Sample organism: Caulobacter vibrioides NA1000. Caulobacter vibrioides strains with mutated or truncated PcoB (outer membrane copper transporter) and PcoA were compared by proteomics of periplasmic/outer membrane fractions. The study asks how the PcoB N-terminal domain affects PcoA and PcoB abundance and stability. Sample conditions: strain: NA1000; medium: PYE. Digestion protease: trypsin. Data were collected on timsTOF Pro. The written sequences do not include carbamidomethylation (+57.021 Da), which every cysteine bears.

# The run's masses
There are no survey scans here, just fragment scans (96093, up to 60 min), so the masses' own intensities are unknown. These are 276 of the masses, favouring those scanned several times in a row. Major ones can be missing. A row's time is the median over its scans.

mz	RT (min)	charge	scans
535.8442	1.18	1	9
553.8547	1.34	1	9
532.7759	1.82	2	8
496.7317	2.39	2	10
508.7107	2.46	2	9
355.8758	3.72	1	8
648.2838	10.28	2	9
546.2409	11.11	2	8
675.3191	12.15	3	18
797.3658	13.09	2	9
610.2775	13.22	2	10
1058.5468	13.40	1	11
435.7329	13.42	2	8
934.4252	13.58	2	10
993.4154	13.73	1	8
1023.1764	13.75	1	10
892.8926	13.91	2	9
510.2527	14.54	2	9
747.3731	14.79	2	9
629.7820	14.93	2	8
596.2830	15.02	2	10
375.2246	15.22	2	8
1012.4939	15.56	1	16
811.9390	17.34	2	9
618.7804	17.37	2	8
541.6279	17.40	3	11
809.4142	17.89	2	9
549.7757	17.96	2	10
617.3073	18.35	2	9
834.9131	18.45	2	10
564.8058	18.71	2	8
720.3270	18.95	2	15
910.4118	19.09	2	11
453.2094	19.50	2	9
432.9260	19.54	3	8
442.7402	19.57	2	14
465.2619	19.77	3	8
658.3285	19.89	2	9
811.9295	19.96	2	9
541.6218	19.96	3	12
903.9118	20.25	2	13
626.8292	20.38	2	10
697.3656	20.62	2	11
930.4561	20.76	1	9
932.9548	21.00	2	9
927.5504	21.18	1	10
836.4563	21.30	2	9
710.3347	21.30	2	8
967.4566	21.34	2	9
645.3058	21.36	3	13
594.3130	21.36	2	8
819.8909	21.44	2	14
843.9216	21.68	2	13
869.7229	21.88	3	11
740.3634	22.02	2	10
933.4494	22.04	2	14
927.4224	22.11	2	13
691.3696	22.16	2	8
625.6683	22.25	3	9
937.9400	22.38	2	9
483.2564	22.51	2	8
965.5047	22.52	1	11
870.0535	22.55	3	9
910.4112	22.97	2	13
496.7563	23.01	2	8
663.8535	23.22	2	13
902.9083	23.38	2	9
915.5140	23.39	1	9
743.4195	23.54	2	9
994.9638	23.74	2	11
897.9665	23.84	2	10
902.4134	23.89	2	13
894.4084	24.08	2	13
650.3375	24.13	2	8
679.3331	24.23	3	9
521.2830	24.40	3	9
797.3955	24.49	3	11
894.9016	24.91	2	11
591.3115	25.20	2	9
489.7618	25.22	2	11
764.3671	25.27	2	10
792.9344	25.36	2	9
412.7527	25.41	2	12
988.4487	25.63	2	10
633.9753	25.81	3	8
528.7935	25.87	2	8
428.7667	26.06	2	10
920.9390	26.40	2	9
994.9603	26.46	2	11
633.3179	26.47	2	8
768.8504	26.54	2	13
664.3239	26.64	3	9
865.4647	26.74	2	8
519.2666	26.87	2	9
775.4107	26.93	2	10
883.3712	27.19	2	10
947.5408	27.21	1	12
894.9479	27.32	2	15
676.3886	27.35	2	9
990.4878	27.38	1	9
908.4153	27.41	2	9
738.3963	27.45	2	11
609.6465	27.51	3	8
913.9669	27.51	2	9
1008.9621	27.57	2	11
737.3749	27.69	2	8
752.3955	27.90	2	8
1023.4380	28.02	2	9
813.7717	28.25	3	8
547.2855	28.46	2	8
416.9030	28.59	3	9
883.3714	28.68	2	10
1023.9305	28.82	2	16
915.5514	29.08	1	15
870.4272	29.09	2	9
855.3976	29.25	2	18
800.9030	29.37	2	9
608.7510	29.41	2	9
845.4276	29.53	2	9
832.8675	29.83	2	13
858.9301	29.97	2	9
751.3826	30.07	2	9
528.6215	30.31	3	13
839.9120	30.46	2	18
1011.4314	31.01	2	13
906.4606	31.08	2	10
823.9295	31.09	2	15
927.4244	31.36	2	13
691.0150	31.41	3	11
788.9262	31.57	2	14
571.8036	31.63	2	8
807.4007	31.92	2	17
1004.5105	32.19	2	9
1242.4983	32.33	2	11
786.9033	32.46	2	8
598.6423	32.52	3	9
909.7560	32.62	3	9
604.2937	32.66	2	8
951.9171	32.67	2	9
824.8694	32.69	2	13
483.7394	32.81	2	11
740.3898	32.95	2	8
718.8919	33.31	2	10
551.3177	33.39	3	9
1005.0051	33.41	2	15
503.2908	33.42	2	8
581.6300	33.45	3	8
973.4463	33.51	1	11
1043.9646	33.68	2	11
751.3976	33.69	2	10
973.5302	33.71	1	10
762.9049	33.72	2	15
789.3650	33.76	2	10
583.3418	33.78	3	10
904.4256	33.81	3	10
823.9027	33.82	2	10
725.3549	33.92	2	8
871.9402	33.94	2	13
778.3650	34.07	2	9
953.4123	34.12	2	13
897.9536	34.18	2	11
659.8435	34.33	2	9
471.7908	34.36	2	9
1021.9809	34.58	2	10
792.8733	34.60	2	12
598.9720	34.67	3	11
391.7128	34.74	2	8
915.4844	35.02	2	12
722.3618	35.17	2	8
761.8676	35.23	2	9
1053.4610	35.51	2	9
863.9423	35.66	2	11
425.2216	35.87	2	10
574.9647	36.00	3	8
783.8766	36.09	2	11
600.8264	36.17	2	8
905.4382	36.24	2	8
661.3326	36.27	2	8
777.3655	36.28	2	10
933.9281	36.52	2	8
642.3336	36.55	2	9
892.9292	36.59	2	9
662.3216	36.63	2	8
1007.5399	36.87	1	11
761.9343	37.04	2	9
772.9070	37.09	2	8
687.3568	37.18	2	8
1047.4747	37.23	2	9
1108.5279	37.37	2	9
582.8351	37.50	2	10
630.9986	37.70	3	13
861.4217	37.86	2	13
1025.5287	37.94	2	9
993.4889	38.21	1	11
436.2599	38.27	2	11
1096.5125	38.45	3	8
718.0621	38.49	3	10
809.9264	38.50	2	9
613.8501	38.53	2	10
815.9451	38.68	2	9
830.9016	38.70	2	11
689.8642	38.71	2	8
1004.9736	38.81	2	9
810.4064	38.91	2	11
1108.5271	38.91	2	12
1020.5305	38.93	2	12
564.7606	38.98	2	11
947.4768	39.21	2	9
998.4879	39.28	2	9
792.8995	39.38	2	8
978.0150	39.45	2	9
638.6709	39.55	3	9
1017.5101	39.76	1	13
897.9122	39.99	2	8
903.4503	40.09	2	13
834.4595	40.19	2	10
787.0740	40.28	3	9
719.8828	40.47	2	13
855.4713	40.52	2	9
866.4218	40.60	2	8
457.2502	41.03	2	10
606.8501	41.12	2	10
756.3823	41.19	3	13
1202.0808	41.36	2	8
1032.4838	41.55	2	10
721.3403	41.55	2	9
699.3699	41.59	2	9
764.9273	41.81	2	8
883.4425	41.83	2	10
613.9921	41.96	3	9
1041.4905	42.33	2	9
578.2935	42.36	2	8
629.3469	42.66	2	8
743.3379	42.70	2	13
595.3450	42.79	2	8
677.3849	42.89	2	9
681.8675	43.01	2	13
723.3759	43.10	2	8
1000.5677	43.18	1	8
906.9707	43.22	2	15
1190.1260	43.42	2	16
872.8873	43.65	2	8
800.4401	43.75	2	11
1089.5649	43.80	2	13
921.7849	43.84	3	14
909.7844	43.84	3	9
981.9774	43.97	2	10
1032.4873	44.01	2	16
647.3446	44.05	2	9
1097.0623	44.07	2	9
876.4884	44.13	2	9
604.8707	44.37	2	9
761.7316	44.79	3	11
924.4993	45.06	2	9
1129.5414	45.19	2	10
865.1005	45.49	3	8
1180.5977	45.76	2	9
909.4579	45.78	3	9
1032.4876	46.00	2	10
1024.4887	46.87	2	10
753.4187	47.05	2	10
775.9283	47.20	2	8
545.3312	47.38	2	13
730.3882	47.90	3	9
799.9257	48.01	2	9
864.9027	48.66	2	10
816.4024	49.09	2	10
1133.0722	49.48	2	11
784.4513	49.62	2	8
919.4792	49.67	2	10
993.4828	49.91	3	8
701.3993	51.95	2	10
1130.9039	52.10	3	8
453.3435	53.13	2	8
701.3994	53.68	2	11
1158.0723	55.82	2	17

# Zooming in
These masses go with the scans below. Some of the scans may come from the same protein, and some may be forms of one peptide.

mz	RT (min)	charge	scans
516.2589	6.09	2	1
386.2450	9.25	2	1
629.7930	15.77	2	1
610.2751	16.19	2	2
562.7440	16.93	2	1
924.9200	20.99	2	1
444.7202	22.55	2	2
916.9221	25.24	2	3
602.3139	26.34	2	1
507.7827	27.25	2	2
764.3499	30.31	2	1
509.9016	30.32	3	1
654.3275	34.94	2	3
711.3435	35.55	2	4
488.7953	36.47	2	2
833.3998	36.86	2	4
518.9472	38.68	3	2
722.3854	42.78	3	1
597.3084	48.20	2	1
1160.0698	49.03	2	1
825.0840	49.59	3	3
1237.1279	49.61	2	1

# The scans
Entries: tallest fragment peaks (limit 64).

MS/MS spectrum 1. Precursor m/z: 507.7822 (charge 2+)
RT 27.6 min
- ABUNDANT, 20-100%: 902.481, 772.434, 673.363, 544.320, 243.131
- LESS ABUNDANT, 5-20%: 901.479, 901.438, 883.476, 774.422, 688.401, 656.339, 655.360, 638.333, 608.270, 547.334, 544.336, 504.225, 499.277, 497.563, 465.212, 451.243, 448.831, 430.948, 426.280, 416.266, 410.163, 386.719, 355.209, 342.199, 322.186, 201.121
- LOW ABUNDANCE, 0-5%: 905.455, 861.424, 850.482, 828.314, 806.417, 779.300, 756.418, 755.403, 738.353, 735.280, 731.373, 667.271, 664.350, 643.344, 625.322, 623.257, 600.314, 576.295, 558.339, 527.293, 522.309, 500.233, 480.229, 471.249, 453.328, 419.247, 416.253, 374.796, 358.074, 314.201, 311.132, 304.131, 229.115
Matches:
1. LEVEQALGR - 99%
Source protein: Sulfur carrier protein FdhD (fdhD, A0A0H3C7T3)
Fragment annotation: y4 416.266; y5 544.320; y6 673.363; y7 772.434; y7(2+) 386.719; y8 901.479; y8(2+) 451.243; b2 243.131; b3 342.199; b4 471.249; y5-NH3 527.293; y6-H2O 655.360; y6-NH3 656.339; y7-NH3 755.403; y8-H2O 883.476; precursor-NH3(2+) 499.277

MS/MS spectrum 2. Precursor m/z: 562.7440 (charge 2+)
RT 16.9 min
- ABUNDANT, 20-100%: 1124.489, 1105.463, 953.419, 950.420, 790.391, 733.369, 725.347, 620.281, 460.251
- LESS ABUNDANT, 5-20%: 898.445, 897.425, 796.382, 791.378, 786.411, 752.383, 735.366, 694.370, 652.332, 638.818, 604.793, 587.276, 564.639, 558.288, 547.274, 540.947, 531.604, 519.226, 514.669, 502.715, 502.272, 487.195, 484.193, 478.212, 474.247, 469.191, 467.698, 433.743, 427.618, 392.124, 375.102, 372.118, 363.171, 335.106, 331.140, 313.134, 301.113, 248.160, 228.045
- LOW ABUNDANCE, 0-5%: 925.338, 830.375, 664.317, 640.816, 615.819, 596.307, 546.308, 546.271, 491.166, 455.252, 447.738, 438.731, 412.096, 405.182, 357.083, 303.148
Matches:
1. SSCGLCGVER - 99%
Source protein: Sulfur carrier protein FdhD (fdhD, A0A0H3C7T3)
Fragment annotation: y4 460.251; y5 620.281; y6 733.369; y7 790.391; y8 950.420; y9(2+) 519.226; b3 335.106; b4 392.124; b5-H2O 487.195; precursor 1124.489

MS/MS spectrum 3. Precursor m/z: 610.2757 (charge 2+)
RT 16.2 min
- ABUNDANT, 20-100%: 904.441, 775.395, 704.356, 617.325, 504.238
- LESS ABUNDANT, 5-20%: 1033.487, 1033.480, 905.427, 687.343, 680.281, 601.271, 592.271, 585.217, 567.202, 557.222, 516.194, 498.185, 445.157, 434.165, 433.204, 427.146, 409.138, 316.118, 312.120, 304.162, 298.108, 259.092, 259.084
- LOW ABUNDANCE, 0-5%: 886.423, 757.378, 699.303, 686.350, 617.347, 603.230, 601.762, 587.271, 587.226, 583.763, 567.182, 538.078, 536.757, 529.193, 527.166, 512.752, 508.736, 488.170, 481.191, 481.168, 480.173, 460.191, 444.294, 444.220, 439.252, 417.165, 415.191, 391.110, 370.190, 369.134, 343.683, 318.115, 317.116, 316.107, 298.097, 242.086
Matches:
1. EGEEASLAEER - 99%
Source protein: DNA repair protein RecN (CCNA_02062, A0A0H3C835)
Fragment annotation: y2 304.162; y3 433.204; y4 504.238; y5 617.325; y6 704.356; y7 775.395; y8 904.441; y9 1033.480; b4 445.157; b5 516.194; b6 603.230; y3-H2O 415.191; y6-H2O 686.350; y7-H2O 757.378; y8-H2O 886.423; y9-NH3(2+) 508.736; b4-H2O 427.146; b5-H2O 498.185; b6-H2O 585.217; a4 417.165; precursor-H2O(2+) 601.271; precursor-NH3(2+) 601.762; internal EE 259.092

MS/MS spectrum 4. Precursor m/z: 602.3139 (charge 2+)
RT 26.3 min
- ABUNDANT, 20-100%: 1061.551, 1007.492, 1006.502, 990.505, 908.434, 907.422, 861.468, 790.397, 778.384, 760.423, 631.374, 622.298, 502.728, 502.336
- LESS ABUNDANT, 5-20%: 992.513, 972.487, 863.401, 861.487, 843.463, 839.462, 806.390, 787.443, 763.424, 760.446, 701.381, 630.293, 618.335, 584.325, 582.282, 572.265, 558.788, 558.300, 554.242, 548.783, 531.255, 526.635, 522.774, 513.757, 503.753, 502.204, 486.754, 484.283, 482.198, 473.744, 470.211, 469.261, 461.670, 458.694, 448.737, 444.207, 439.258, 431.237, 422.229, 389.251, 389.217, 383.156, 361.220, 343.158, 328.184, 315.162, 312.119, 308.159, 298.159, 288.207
Matches:
1. AAAETEELTLR - 99%
Source protein: DNA repair protein RecN (CCNA_02062, A0A0H3C835)
Fragment annotation: y2 288.207; y3 389.251; y4 502.336; y5 631.374; y6 760.423; y7 861.468; y7(2+) 431.237; y8 990.505; y9 1061.551; b4 343.158; b5 444.207; y7-H2O 843.463; y7-H2O(2+) 422.229; y8-H2O 972.487; y8-H2O(2+) 486.754; y9-NH3(2+) 522.774
Another precursor seems to contribute: VVVEGVNM[Oxidation]VSR, 2+, precursor 602.82. Ions: y3 361.220; y5 622.298; y7 778.384; y9 1006.502

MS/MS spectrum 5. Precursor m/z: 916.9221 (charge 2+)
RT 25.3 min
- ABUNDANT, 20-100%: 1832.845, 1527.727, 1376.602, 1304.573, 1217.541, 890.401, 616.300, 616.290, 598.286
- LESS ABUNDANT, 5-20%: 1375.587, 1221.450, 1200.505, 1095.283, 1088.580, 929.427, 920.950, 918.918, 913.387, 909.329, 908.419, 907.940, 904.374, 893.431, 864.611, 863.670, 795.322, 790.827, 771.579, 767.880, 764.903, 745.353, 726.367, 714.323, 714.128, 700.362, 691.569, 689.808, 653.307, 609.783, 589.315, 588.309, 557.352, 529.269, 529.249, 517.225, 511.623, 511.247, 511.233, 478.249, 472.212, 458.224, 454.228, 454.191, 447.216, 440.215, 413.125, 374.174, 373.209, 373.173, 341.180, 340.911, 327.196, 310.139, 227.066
Matches:
1. GVSDVASPETPEGETAMR - 90%
Source protein: Cyclic di-GMP effector protein PopA (popA, A0A0H3C8I4)
Fragment annotation: y4 478.249; y8 890.401; y11 1217.541; y12 1304.573; b5 458.224; b6 529.269; b7 616.290; y11-NH3 1200.505; b5-H2O 440.215; b6-H2O 511.247; b7-H2O 598.286; precursor-NH3(2+) 908.419; internal SDVA 373.173

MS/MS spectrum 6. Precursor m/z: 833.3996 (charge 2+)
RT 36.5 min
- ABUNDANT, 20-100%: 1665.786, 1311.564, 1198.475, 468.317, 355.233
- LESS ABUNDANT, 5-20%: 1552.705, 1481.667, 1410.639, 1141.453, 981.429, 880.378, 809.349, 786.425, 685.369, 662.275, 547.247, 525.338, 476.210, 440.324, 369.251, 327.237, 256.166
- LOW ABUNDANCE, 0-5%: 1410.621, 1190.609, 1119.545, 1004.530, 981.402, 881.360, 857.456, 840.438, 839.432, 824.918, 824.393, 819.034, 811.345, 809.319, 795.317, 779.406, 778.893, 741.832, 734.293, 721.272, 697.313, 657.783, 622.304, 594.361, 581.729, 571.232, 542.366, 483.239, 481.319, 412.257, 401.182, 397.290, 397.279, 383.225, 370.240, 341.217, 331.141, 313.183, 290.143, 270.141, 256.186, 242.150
Matches:
1. IAAVIGCTAFDAGEDR - 99%
Source protein: Cyclic di-GMP effector protein PopA (popA, A0A0H3C8I4)
Fragment annotation: y2 290.143; y4 476.210; y5 547.247; y6 662.275; y7 809.349; y8 880.378; y9 981.429; y10 1141.453; y10(2+) 571.232; y11 1198.475; y12 1311.564; y13 1410.639; y14 1481.667; y15 1552.705; b3 256.166; b4 355.233; b5 468.317; b6 525.338; b7 685.369; b8 786.425; b9 857.456; b10 1004.530; b11 1119.545; y3-H2O 401.182; y13-NH3(2+) 697.313; a4 327.237; a5 440.324; precursor-H2O(2+) 824.393; precursor 1665.786; internal AAV 242.150; internal IGC 331.141; internal AVIG 341.217

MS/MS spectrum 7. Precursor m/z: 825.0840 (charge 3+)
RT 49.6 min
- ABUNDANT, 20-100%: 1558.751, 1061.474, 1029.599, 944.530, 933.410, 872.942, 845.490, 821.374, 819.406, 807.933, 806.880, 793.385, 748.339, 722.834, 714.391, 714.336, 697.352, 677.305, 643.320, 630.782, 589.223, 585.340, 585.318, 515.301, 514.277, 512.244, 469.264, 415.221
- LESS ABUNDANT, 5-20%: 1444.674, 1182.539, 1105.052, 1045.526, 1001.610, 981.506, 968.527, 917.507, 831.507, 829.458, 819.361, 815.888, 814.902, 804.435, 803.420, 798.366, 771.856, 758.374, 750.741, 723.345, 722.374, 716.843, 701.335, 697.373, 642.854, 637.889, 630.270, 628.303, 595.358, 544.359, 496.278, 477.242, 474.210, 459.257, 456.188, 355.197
Matches:
1. LATEVFALALPATNQNAACAAAER - 90%
Source protein: Cyclic di-GMP effector protein PopA (popA, A0A0H3C8I4)
Fragment annotation: y6 677.305; y7 748.339; y9 933.410; y10 1061.474; y14 1444.674; y14(2+) 722.834; y16(2+) 814.902; b4 415.221; b5 514.277; b8 845.490; b10 1029.599; y12-NH3(2+) 630.270; b5-H2O 496.278; b7-H2O 714.391; a10 1001.610; precursor-NH3(3+) 819.406; internal PATNQ 512.244

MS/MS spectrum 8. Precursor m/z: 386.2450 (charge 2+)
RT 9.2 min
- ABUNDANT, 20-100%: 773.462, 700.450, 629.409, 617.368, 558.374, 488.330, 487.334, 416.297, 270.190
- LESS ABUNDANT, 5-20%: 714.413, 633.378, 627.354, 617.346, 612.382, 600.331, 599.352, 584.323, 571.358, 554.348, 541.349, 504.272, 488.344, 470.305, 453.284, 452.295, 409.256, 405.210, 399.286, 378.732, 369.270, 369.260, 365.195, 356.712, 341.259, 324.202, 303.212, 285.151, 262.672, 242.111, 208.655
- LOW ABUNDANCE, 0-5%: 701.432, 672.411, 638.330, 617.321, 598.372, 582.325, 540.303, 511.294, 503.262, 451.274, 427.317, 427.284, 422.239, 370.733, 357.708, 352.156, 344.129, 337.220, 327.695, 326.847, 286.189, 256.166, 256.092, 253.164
Matches:
1. AAAAALKR - 99%
Source protein: Cyclic di-GMP effector protein PopA (popA, A0A0H3C8I4)
Fragment annotation: y2 303.212; y3 416.297; y4 487.334; y5 558.374; y6 629.409; y7 700.450; b4 285.151; y2-NH3 286.189; y4-NH3 470.305; y5-NH3 541.349; y6-NH3 612.382; b6-H2O 451.274; internal AAL 256.166

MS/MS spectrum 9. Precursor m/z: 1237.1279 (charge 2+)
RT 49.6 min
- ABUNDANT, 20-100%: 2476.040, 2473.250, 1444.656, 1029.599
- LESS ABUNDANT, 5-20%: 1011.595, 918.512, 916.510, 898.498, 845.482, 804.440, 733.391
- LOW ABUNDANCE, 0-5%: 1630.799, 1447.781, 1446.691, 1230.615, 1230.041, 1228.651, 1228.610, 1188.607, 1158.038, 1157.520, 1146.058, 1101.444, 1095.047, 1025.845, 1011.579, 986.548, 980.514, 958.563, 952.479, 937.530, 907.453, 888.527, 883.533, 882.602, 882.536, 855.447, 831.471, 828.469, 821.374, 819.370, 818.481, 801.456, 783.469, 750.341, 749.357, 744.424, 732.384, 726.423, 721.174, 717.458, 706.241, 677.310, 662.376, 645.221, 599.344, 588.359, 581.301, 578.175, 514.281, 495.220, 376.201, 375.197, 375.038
The same neutral mass as scan 7, at another charge and at about the same time. Shared peaks include scan 7's b5, b8, b10, y6 and y14.
Matches:
1. LATEVFALALPATNQNAACAAAER - 90%
Source protein: Cyclic di-GMP effector protein PopA (popA, A0A0H3C8I4)
Fragment annotation: y3 375.197; y6 677.310; y8 819.370; y14 1444.656; b5 514.281; b7 732.384; b8 845.482; b9 916.510; b10 1029.599; y11-H2O 1157.520; b9-H2O 898.498; b10-H2O 1011.595; precursor-NH3(2+) 1228.610; precursor 2473.250

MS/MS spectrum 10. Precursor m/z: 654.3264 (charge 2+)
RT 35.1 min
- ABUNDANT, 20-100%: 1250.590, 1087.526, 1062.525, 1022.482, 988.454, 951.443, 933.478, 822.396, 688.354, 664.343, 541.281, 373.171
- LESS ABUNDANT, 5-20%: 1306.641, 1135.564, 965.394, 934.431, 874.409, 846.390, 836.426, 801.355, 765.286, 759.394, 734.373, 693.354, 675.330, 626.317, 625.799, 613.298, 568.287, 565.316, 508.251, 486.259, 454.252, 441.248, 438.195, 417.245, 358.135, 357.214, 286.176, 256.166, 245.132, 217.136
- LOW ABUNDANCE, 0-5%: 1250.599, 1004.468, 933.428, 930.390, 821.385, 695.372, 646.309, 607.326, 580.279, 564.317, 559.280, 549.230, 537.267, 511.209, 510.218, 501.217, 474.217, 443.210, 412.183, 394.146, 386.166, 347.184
Matches:
1. TAIAEEEFELR - 99%
Source protein: Cyclic di-GMP effector protein PopA (popA, A0A0H3C8I4)
Fragment annotation: y3 417.245; y4 564.317; y5 693.354; y5(2+) 347.184; y6 822.396; y7 951.443; y8 1022.482; y9 1135.564; y9(2+) 568.287; b3 286.176; b4 357.214; b5 486.259; y7-H2O 933.428; y7-NH3 934.431; y8-H2O 1004.468; y9-H2O(2+) 559.280; internal AIA 256.166

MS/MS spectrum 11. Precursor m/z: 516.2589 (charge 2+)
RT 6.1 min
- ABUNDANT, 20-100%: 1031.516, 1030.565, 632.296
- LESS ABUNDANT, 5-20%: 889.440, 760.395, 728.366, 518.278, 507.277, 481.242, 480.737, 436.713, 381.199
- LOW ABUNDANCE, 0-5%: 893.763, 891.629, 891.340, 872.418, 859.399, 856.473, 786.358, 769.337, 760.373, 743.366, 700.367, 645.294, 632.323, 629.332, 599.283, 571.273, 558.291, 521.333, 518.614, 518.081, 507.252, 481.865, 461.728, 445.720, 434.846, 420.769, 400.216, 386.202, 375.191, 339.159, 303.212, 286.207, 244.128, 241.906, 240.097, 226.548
Matches:
1. AAEKDAAEAR - 99%
Source protein: DNA repair protein RecN (CCNA_02062, A0A0H3C835)
Fragment annotation: y3 375.191; y6 632.296; y7 760.395; y8 889.440; y9(2+) 480.737; b4 400.216; b8 786.358; y7-NH3 743.366; y8-NH3 872.418; y8-NH3(2+) 436.713; b8-NH3 769.337; a3 244.128; precursor-H2O(2+) 507.252; internal KDAA 386.202; y9(2+) M+1 481.242

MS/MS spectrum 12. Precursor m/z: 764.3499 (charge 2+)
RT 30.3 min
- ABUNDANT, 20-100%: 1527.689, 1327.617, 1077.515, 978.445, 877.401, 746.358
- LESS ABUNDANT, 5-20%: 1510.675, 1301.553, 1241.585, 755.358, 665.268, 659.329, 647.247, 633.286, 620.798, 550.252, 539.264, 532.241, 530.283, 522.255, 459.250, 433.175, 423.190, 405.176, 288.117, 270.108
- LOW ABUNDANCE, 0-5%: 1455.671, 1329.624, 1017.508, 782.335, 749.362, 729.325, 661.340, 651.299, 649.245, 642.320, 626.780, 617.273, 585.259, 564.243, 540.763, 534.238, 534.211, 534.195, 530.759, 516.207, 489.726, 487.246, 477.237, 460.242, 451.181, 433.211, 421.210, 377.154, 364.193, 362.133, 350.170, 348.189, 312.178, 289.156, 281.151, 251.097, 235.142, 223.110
Matches:
1. AESYVTMSEAFHR - 99%
Source protein: Cyclic di-GMP effector protein PopA (popA, A0A0H3C8I4)
Fragment annotation: y2 312.178; y3 459.250; y4 530.283; y5 659.329; y6 746.358; y7 877.401; y8 978.445; y8(2+) 489.726; y9 1077.515; y9(2+) 539.264; y10(2+) 620.798; y11 1327.617; b3 288.117; b4 451.181; b5 550.252; b6 651.299; b7 782.335; y6-NH3 729.325; b3-H2O 270.108; b4-H2O 433.175; b5-H2O 532.241; b6-H2O 633.286; a4 423.190; a5 522.255; precursor 1527.689; internal SYV 350.170

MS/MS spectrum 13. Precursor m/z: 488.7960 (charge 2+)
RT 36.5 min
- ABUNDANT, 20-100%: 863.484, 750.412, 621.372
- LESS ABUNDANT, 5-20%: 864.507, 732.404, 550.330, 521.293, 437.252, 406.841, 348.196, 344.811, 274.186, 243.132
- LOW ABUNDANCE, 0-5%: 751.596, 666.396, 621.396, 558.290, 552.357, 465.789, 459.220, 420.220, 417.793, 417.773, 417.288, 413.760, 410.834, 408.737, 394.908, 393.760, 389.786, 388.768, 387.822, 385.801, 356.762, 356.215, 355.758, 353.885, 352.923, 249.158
Matches:
1. ILEALYVR - 99%
Source protein: Thiol-disulfide oxidoreductase (CCNA_02970, A0A0H3CAF4)
Fragment annotation: y2 274.186; y3 437.252; y4 550.330; y5 621.372; y6 750.412; y7 863.484; b3 356.215; y3-NH3 420.220; y6-H2O 732.404; internal LE 243.132

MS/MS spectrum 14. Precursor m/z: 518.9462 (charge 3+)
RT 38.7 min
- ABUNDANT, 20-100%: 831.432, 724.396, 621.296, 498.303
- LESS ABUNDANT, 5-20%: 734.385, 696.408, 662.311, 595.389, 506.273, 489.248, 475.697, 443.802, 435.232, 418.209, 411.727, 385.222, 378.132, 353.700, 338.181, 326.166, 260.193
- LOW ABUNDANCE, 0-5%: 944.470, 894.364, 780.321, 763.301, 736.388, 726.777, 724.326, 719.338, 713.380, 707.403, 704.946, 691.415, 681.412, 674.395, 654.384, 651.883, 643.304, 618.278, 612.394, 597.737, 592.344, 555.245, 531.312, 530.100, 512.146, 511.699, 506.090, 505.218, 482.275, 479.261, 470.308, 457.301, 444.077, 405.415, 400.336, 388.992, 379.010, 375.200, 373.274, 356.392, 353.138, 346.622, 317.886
Matches:
1. RLDLPEPLDAPYR - 99%
Source protein: Cyclic di-GMP effector protein PopA (popA, A0A0H3C8I4)
Fragment annotation: y2 338.181; y3 435.232; y4 506.273; y5 621.296; y6 734.385; y7 831.432; b3 385.222; b4 498.303; b6 724.396; y3-NH3 418.209; y4-NH3 489.248; b6-H2O(2+) 353.700; a4 470.308

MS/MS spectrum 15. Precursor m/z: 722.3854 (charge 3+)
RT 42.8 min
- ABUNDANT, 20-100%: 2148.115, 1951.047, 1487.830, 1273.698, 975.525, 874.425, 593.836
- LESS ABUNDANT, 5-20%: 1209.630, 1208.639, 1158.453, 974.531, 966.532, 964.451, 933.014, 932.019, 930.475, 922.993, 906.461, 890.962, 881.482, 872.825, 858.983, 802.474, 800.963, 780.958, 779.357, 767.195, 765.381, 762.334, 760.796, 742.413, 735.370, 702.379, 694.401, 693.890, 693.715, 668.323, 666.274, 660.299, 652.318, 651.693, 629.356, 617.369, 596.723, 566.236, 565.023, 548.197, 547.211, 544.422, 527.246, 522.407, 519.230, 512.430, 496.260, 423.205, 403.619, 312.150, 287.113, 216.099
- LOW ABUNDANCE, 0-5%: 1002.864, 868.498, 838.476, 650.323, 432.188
Matches:
1. SQSFDLTLSPPLHPSQAALR - 90%
Source protein: Cyclic di-GMP effector protein PopA (popA, A0A0H3C8I4)
Fragment annotation: y7 742.413; y11(2+) 593.836; y12 1273.698; y13(2+) 693.890; y14 1487.830; y15(2+) 800.963; y17(2+) 932.019; y18(2+) 975.525; b2 216.099; b7 779.357; y17-H2O(2+) 922.993; y18-H2O(2+) 966.532; b4-H2O 432.188; b5-H2O 547.211; b5-NH3 548.197; b6-H2O 660.299; b7-NH3 762.334; b8-H2O 874.425; b18-H2O(2+) 930.475

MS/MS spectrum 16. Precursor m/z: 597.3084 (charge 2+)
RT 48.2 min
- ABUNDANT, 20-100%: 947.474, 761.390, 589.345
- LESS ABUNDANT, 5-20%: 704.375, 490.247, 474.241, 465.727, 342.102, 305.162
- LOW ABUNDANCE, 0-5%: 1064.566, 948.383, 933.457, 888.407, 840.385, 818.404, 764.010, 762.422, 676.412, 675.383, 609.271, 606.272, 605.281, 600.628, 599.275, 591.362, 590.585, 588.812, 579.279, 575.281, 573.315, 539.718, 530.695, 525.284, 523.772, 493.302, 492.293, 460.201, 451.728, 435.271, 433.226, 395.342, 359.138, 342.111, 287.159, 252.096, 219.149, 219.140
Matches:
1. FVWGDPGIFR - 99%
Source protein: Metal-dependent hydrolase (CCNA_01406, A0A0H3C6G1)
Fragment annotation: y3 435.271; y4 492.293; y5 589.345; y6 704.375; y7 761.390; y8 947.474; y8(2+) 474.241; y9(2+) 523.772; b3 433.226; b4 490.247; b5 605.281; y2-NH3 305.162; y8-NH3(2+) 465.727; a2 219.149; internal WGD 359.138

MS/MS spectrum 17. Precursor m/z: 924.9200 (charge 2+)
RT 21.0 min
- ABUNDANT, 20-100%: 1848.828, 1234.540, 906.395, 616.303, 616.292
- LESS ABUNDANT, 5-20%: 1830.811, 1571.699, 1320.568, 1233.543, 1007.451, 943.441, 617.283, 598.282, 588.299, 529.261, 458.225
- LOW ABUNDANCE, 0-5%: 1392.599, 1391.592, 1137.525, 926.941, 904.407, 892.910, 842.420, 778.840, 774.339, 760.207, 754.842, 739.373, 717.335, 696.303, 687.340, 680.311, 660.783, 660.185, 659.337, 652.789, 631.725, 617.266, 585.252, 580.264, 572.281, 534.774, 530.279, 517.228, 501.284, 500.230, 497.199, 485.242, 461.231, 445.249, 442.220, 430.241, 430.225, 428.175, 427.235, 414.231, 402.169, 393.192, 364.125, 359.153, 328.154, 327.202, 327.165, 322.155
Against scan 5, this peptide measures about 16.00 Da heavier. Shared peaks include that scan's b5, b6 and b7. Moved by the same mass: scan 5's y8 to 906.395, y11 to 1233.543, y12 to 1320.568.
Matches:
1. GVSDVASPETPEGETAM[Oxidation]R - 99%
Source protein: Cyclic di-GMP effector protein PopA (popA, A0A0H3C8I4)
Fragment annotation: y2 322.155; y3 393.192; y6 680.311; y8 906.395; y9 1007.451; y11 1233.543; y11(2+) 617.266; y12 1320.568; y12(2+) 660.783; y13 1391.592; y13(2+) 696.303; b4 359.153; b5 458.225; b6 529.261; b7 616.292; b10 943.441; y4-CH4SO 430.241; y6-CH4SO 616.303; b7-H2O 598.282; a7 588.299; precursor-CH4SO(2+) 892.910; precursor 1848.828; internal PEGETA 585.252; y13 M+1 1392.599

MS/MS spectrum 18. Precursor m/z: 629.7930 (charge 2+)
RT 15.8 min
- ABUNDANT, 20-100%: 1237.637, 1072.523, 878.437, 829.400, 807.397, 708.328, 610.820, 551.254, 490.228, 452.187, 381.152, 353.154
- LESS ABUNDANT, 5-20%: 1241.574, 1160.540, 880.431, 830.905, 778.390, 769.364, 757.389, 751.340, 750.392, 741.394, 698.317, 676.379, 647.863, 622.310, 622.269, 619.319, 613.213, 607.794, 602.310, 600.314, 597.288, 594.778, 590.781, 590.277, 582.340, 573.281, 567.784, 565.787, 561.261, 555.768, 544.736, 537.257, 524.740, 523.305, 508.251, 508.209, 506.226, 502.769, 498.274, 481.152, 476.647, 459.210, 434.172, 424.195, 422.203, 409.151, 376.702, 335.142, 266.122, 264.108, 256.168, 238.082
Matches:
1. ADGHAVFAGEER - 99%
Source protein: Sulfur carrier protein FdhD (fdhD, A0A0H3C7T3)
Fragment annotation: y4 490.228; y5 561.261; y6 708.328; y7 807.397; y8 878.437; y9(2+) 508.251; y10 1072.523; b4 381.152; b5 452.187; b6 551.254; b7 698.317; b8 769.364; b5-H2O 434.172; b8-H2O 751.340; a4 353.154; a5 424.195; internal GHA 266.122

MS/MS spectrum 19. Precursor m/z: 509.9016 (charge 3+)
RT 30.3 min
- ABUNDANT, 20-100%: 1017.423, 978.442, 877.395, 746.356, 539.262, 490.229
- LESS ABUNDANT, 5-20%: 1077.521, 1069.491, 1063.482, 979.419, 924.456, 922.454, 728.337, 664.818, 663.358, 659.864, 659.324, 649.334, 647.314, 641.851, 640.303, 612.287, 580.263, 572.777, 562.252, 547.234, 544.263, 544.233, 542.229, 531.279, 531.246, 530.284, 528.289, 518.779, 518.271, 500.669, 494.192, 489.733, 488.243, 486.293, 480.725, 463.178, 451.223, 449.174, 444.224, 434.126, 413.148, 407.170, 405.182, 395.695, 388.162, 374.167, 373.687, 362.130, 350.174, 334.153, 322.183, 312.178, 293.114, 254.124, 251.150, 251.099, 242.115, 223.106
Same neutral mass as scan 12, at another charge and at about the same time. The peaks in common include that scan's y4, y5, y6, y7, y8, y8(2+), y9 and y9(2+).
Matches:
1. AESYVTMSEAFHR - 99%
Source protein: Cyclic di-GMP effector protein PopA (popA, A0A0H3C8I4)
Fragment annotation: y2 312.178; y4 530.284; y5 659.324; y6 746.356; y6(2+) 373.687; y7 877.395; y8 978.442; y8(2+) 489.733; y9 1077.521; y9(2+) 539.262; y6-H2O 728.337; y8-H2O(2+) 480.725; y10-NH3(2+) 612.287; internal TMSE 449.174

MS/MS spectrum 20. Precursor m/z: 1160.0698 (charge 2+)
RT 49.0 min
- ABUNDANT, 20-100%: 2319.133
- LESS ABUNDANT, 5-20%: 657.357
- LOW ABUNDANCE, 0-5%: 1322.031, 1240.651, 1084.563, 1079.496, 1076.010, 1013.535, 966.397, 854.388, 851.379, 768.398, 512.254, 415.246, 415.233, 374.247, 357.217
Matches:
1. APFVCEFDIGVAEVQPGEGAVK - 90%
Source protein: Cyclic di-GMP effector protein PopA (popA, A0A0H3C8I4)
Fragment annotation: y4 374.247; y7 657.357; y10 1013.535; y11 1084.563; y13 1240.651; y20(2+) 1076.010; b4 415.233; b7 851.379; b8 966.397; b9 1079.496; y4-NH3 357.217; y8-NH3 768.398; precursor 2319.133

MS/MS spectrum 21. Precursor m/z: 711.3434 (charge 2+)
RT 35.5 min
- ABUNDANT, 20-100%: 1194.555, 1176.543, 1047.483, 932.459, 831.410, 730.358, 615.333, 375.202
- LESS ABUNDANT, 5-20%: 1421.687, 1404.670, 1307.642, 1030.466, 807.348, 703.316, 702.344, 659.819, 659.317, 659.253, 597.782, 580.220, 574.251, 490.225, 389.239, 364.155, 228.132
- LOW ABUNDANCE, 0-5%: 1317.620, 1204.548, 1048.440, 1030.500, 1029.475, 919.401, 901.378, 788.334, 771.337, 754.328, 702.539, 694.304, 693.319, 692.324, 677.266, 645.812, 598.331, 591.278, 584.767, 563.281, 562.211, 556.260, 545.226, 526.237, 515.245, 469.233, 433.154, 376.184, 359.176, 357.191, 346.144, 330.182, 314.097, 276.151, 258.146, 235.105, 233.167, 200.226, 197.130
Matches:
1. NLFDTTDPEIEK - 99%
Source protein: Metal-dependent hydrolase (CCNA_01406, A0A0H3C6G1)
Fragment annotation: y2 276.151; y3 389.239; y5 615.333; y6 730.358; y7 831.410; y8 932.459; y9 1047.483; y10 1194.555; y10(2+) 597.782; y11 1307.642; b2 228.132; b3 375.202; b4 490.225; b5 591.278; b6 692.324; b7 807.348; y2-H2O 258.146; y9-H2O 1029.475; y9-NH3 1030.466; y9-H2O(2+) 515.245; y10-H2O 1176.543; y11-NH3(2+) 645.812; b3-H2O 357.191; b5-NH3 574.251; a5 563.281; precursor-H2O(2+) 702.344; precursor 1421.687; internal LFD 376.184; internal DTTD 433.154

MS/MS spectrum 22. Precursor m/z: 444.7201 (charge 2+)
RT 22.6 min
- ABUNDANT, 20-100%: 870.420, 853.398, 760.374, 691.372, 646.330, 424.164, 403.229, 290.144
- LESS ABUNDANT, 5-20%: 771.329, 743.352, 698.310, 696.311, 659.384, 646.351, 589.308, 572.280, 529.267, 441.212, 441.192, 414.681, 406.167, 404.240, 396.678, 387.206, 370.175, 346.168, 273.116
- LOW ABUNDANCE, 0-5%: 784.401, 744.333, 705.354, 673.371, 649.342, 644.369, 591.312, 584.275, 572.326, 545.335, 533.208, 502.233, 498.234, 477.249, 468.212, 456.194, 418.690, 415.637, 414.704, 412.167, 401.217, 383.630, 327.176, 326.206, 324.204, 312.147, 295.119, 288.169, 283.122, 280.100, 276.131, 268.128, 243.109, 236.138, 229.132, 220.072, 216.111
Matches:
1. QNGWLDR - 99%
Source protein: Cyclic di-GMP effector protein PopA (popA, A0A0H3C8I4)
Fragment annotation: y2 290.144; y3 403.229; y4 589.308; y5 646.330; y6 760.374; b2 243.109; y2-NH3 273.116; y4-NH3 572.280; y6-NH3 743.352; b6-H2O 696.311

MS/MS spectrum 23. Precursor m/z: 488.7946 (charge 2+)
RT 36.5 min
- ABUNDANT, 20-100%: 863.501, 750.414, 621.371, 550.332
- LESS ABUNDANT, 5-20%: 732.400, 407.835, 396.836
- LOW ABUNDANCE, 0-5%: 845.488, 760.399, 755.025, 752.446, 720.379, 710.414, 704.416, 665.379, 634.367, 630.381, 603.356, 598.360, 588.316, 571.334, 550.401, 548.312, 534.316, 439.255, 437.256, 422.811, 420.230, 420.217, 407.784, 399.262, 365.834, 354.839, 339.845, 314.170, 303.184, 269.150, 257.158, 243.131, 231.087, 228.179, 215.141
The same precursor as scan 13 and at about the same time. The peaks in common include that scan's y3, y4, y5, y6 and y7.
Matches:
1. ILEALYVR - 99%
Source protein: Thiol-disulfide oxidoreductase (CCNA_02970, A0A0H3CAF4)
Fragment annotation: y3 437.256; y4 550.332; y5 621.371; y6 750.414; y7 863.501; y2-NH3 257.158; y3-NH3 420.230; y6-H2O 732.400; y7-H2O 845.488; internal LEA 314.170

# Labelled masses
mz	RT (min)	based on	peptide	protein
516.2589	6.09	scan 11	AAEKDAAEAR	DNA repair protein RecN (A0A0H3C835)
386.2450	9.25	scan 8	AAAAALKR	popA
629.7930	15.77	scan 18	ADGHAVFAGEER	fdhD
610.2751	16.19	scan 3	EGEEASLAEER	DNA repair protein RecN (A0A0H3C835)
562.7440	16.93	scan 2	SSCGLCGVER	fdhD
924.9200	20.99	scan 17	GVSDVASPETPEGETAM[Oxidation]R	popA
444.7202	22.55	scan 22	QNGWLDR	popA
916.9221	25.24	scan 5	GVSDVASPETPEGETAMR	popA
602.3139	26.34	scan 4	AAAETEELTLR	DNA repair protein RecN (A0A0H3C835)
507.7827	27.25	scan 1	LEVEQALGR	fdhD
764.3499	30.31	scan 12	AESYVTMSEAFHR	popA
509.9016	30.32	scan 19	AESYVTMSEAFHR	popA
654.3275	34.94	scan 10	TAIAEEEFELR	popA
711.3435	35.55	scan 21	NLFDTTDPEIEK	Metal-dependent hydrolase (A0A0H3C6G1)
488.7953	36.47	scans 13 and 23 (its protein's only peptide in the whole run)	ILEALYVR	Thiol-disulfide oxidoreductase (A0A0H3CAF4) (rests on one peptide)
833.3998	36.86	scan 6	IAAVIGCTAFDAGEDR	popA
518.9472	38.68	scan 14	RLDLPEPLDAPYR	popA
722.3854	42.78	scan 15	SQSFDLTLSPPLHPSQAALR	popA
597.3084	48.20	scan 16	FVWGDPGIFR	Metal-dependent hydrolase (A0A0H3C6G1)
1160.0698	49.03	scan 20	APFVCEFDIGVAEVQPGEGAVK	popA
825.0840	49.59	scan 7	LATEVFALALPATNQNAACAAAER	popA
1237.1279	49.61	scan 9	LATEVFALALPATNQNAACAAAER	popA

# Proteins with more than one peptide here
- Scans 1, 2 and 18: 3 peptides of Sulfur carrier protein FdhD (fdhD, A0A0H3C7T3). These scans cover residues 107-116, 146-154 and 252-263 of its 272 residues.
- Scans 3, 4 and 11: 3 peptides of DNA repair protein RecN (CCNA_02062, A0A0H3C835). These scans cover residues 184-194, 205-215 and 355-364 of its 568 residues.
- Scans 5, 6, 7, 8, 9, 10, 12, 14, 15, 17, 19, 20 and 22: 10 peptides of Cyclic di-GMP effector protein PopA (popA, A0A0H3C8I4). These scans cover residues 93-112, 119-129, 139-151, 232-262, 337-343, 365-426 and 431-438 of its 441 residues.
- Scans 16 and 21: 2 peptides of Metal-dependent hydrolase (CCNA_01406, A0A0H3C6G1). These scans cover residues 150-161 and 237-246 of its 285 residues.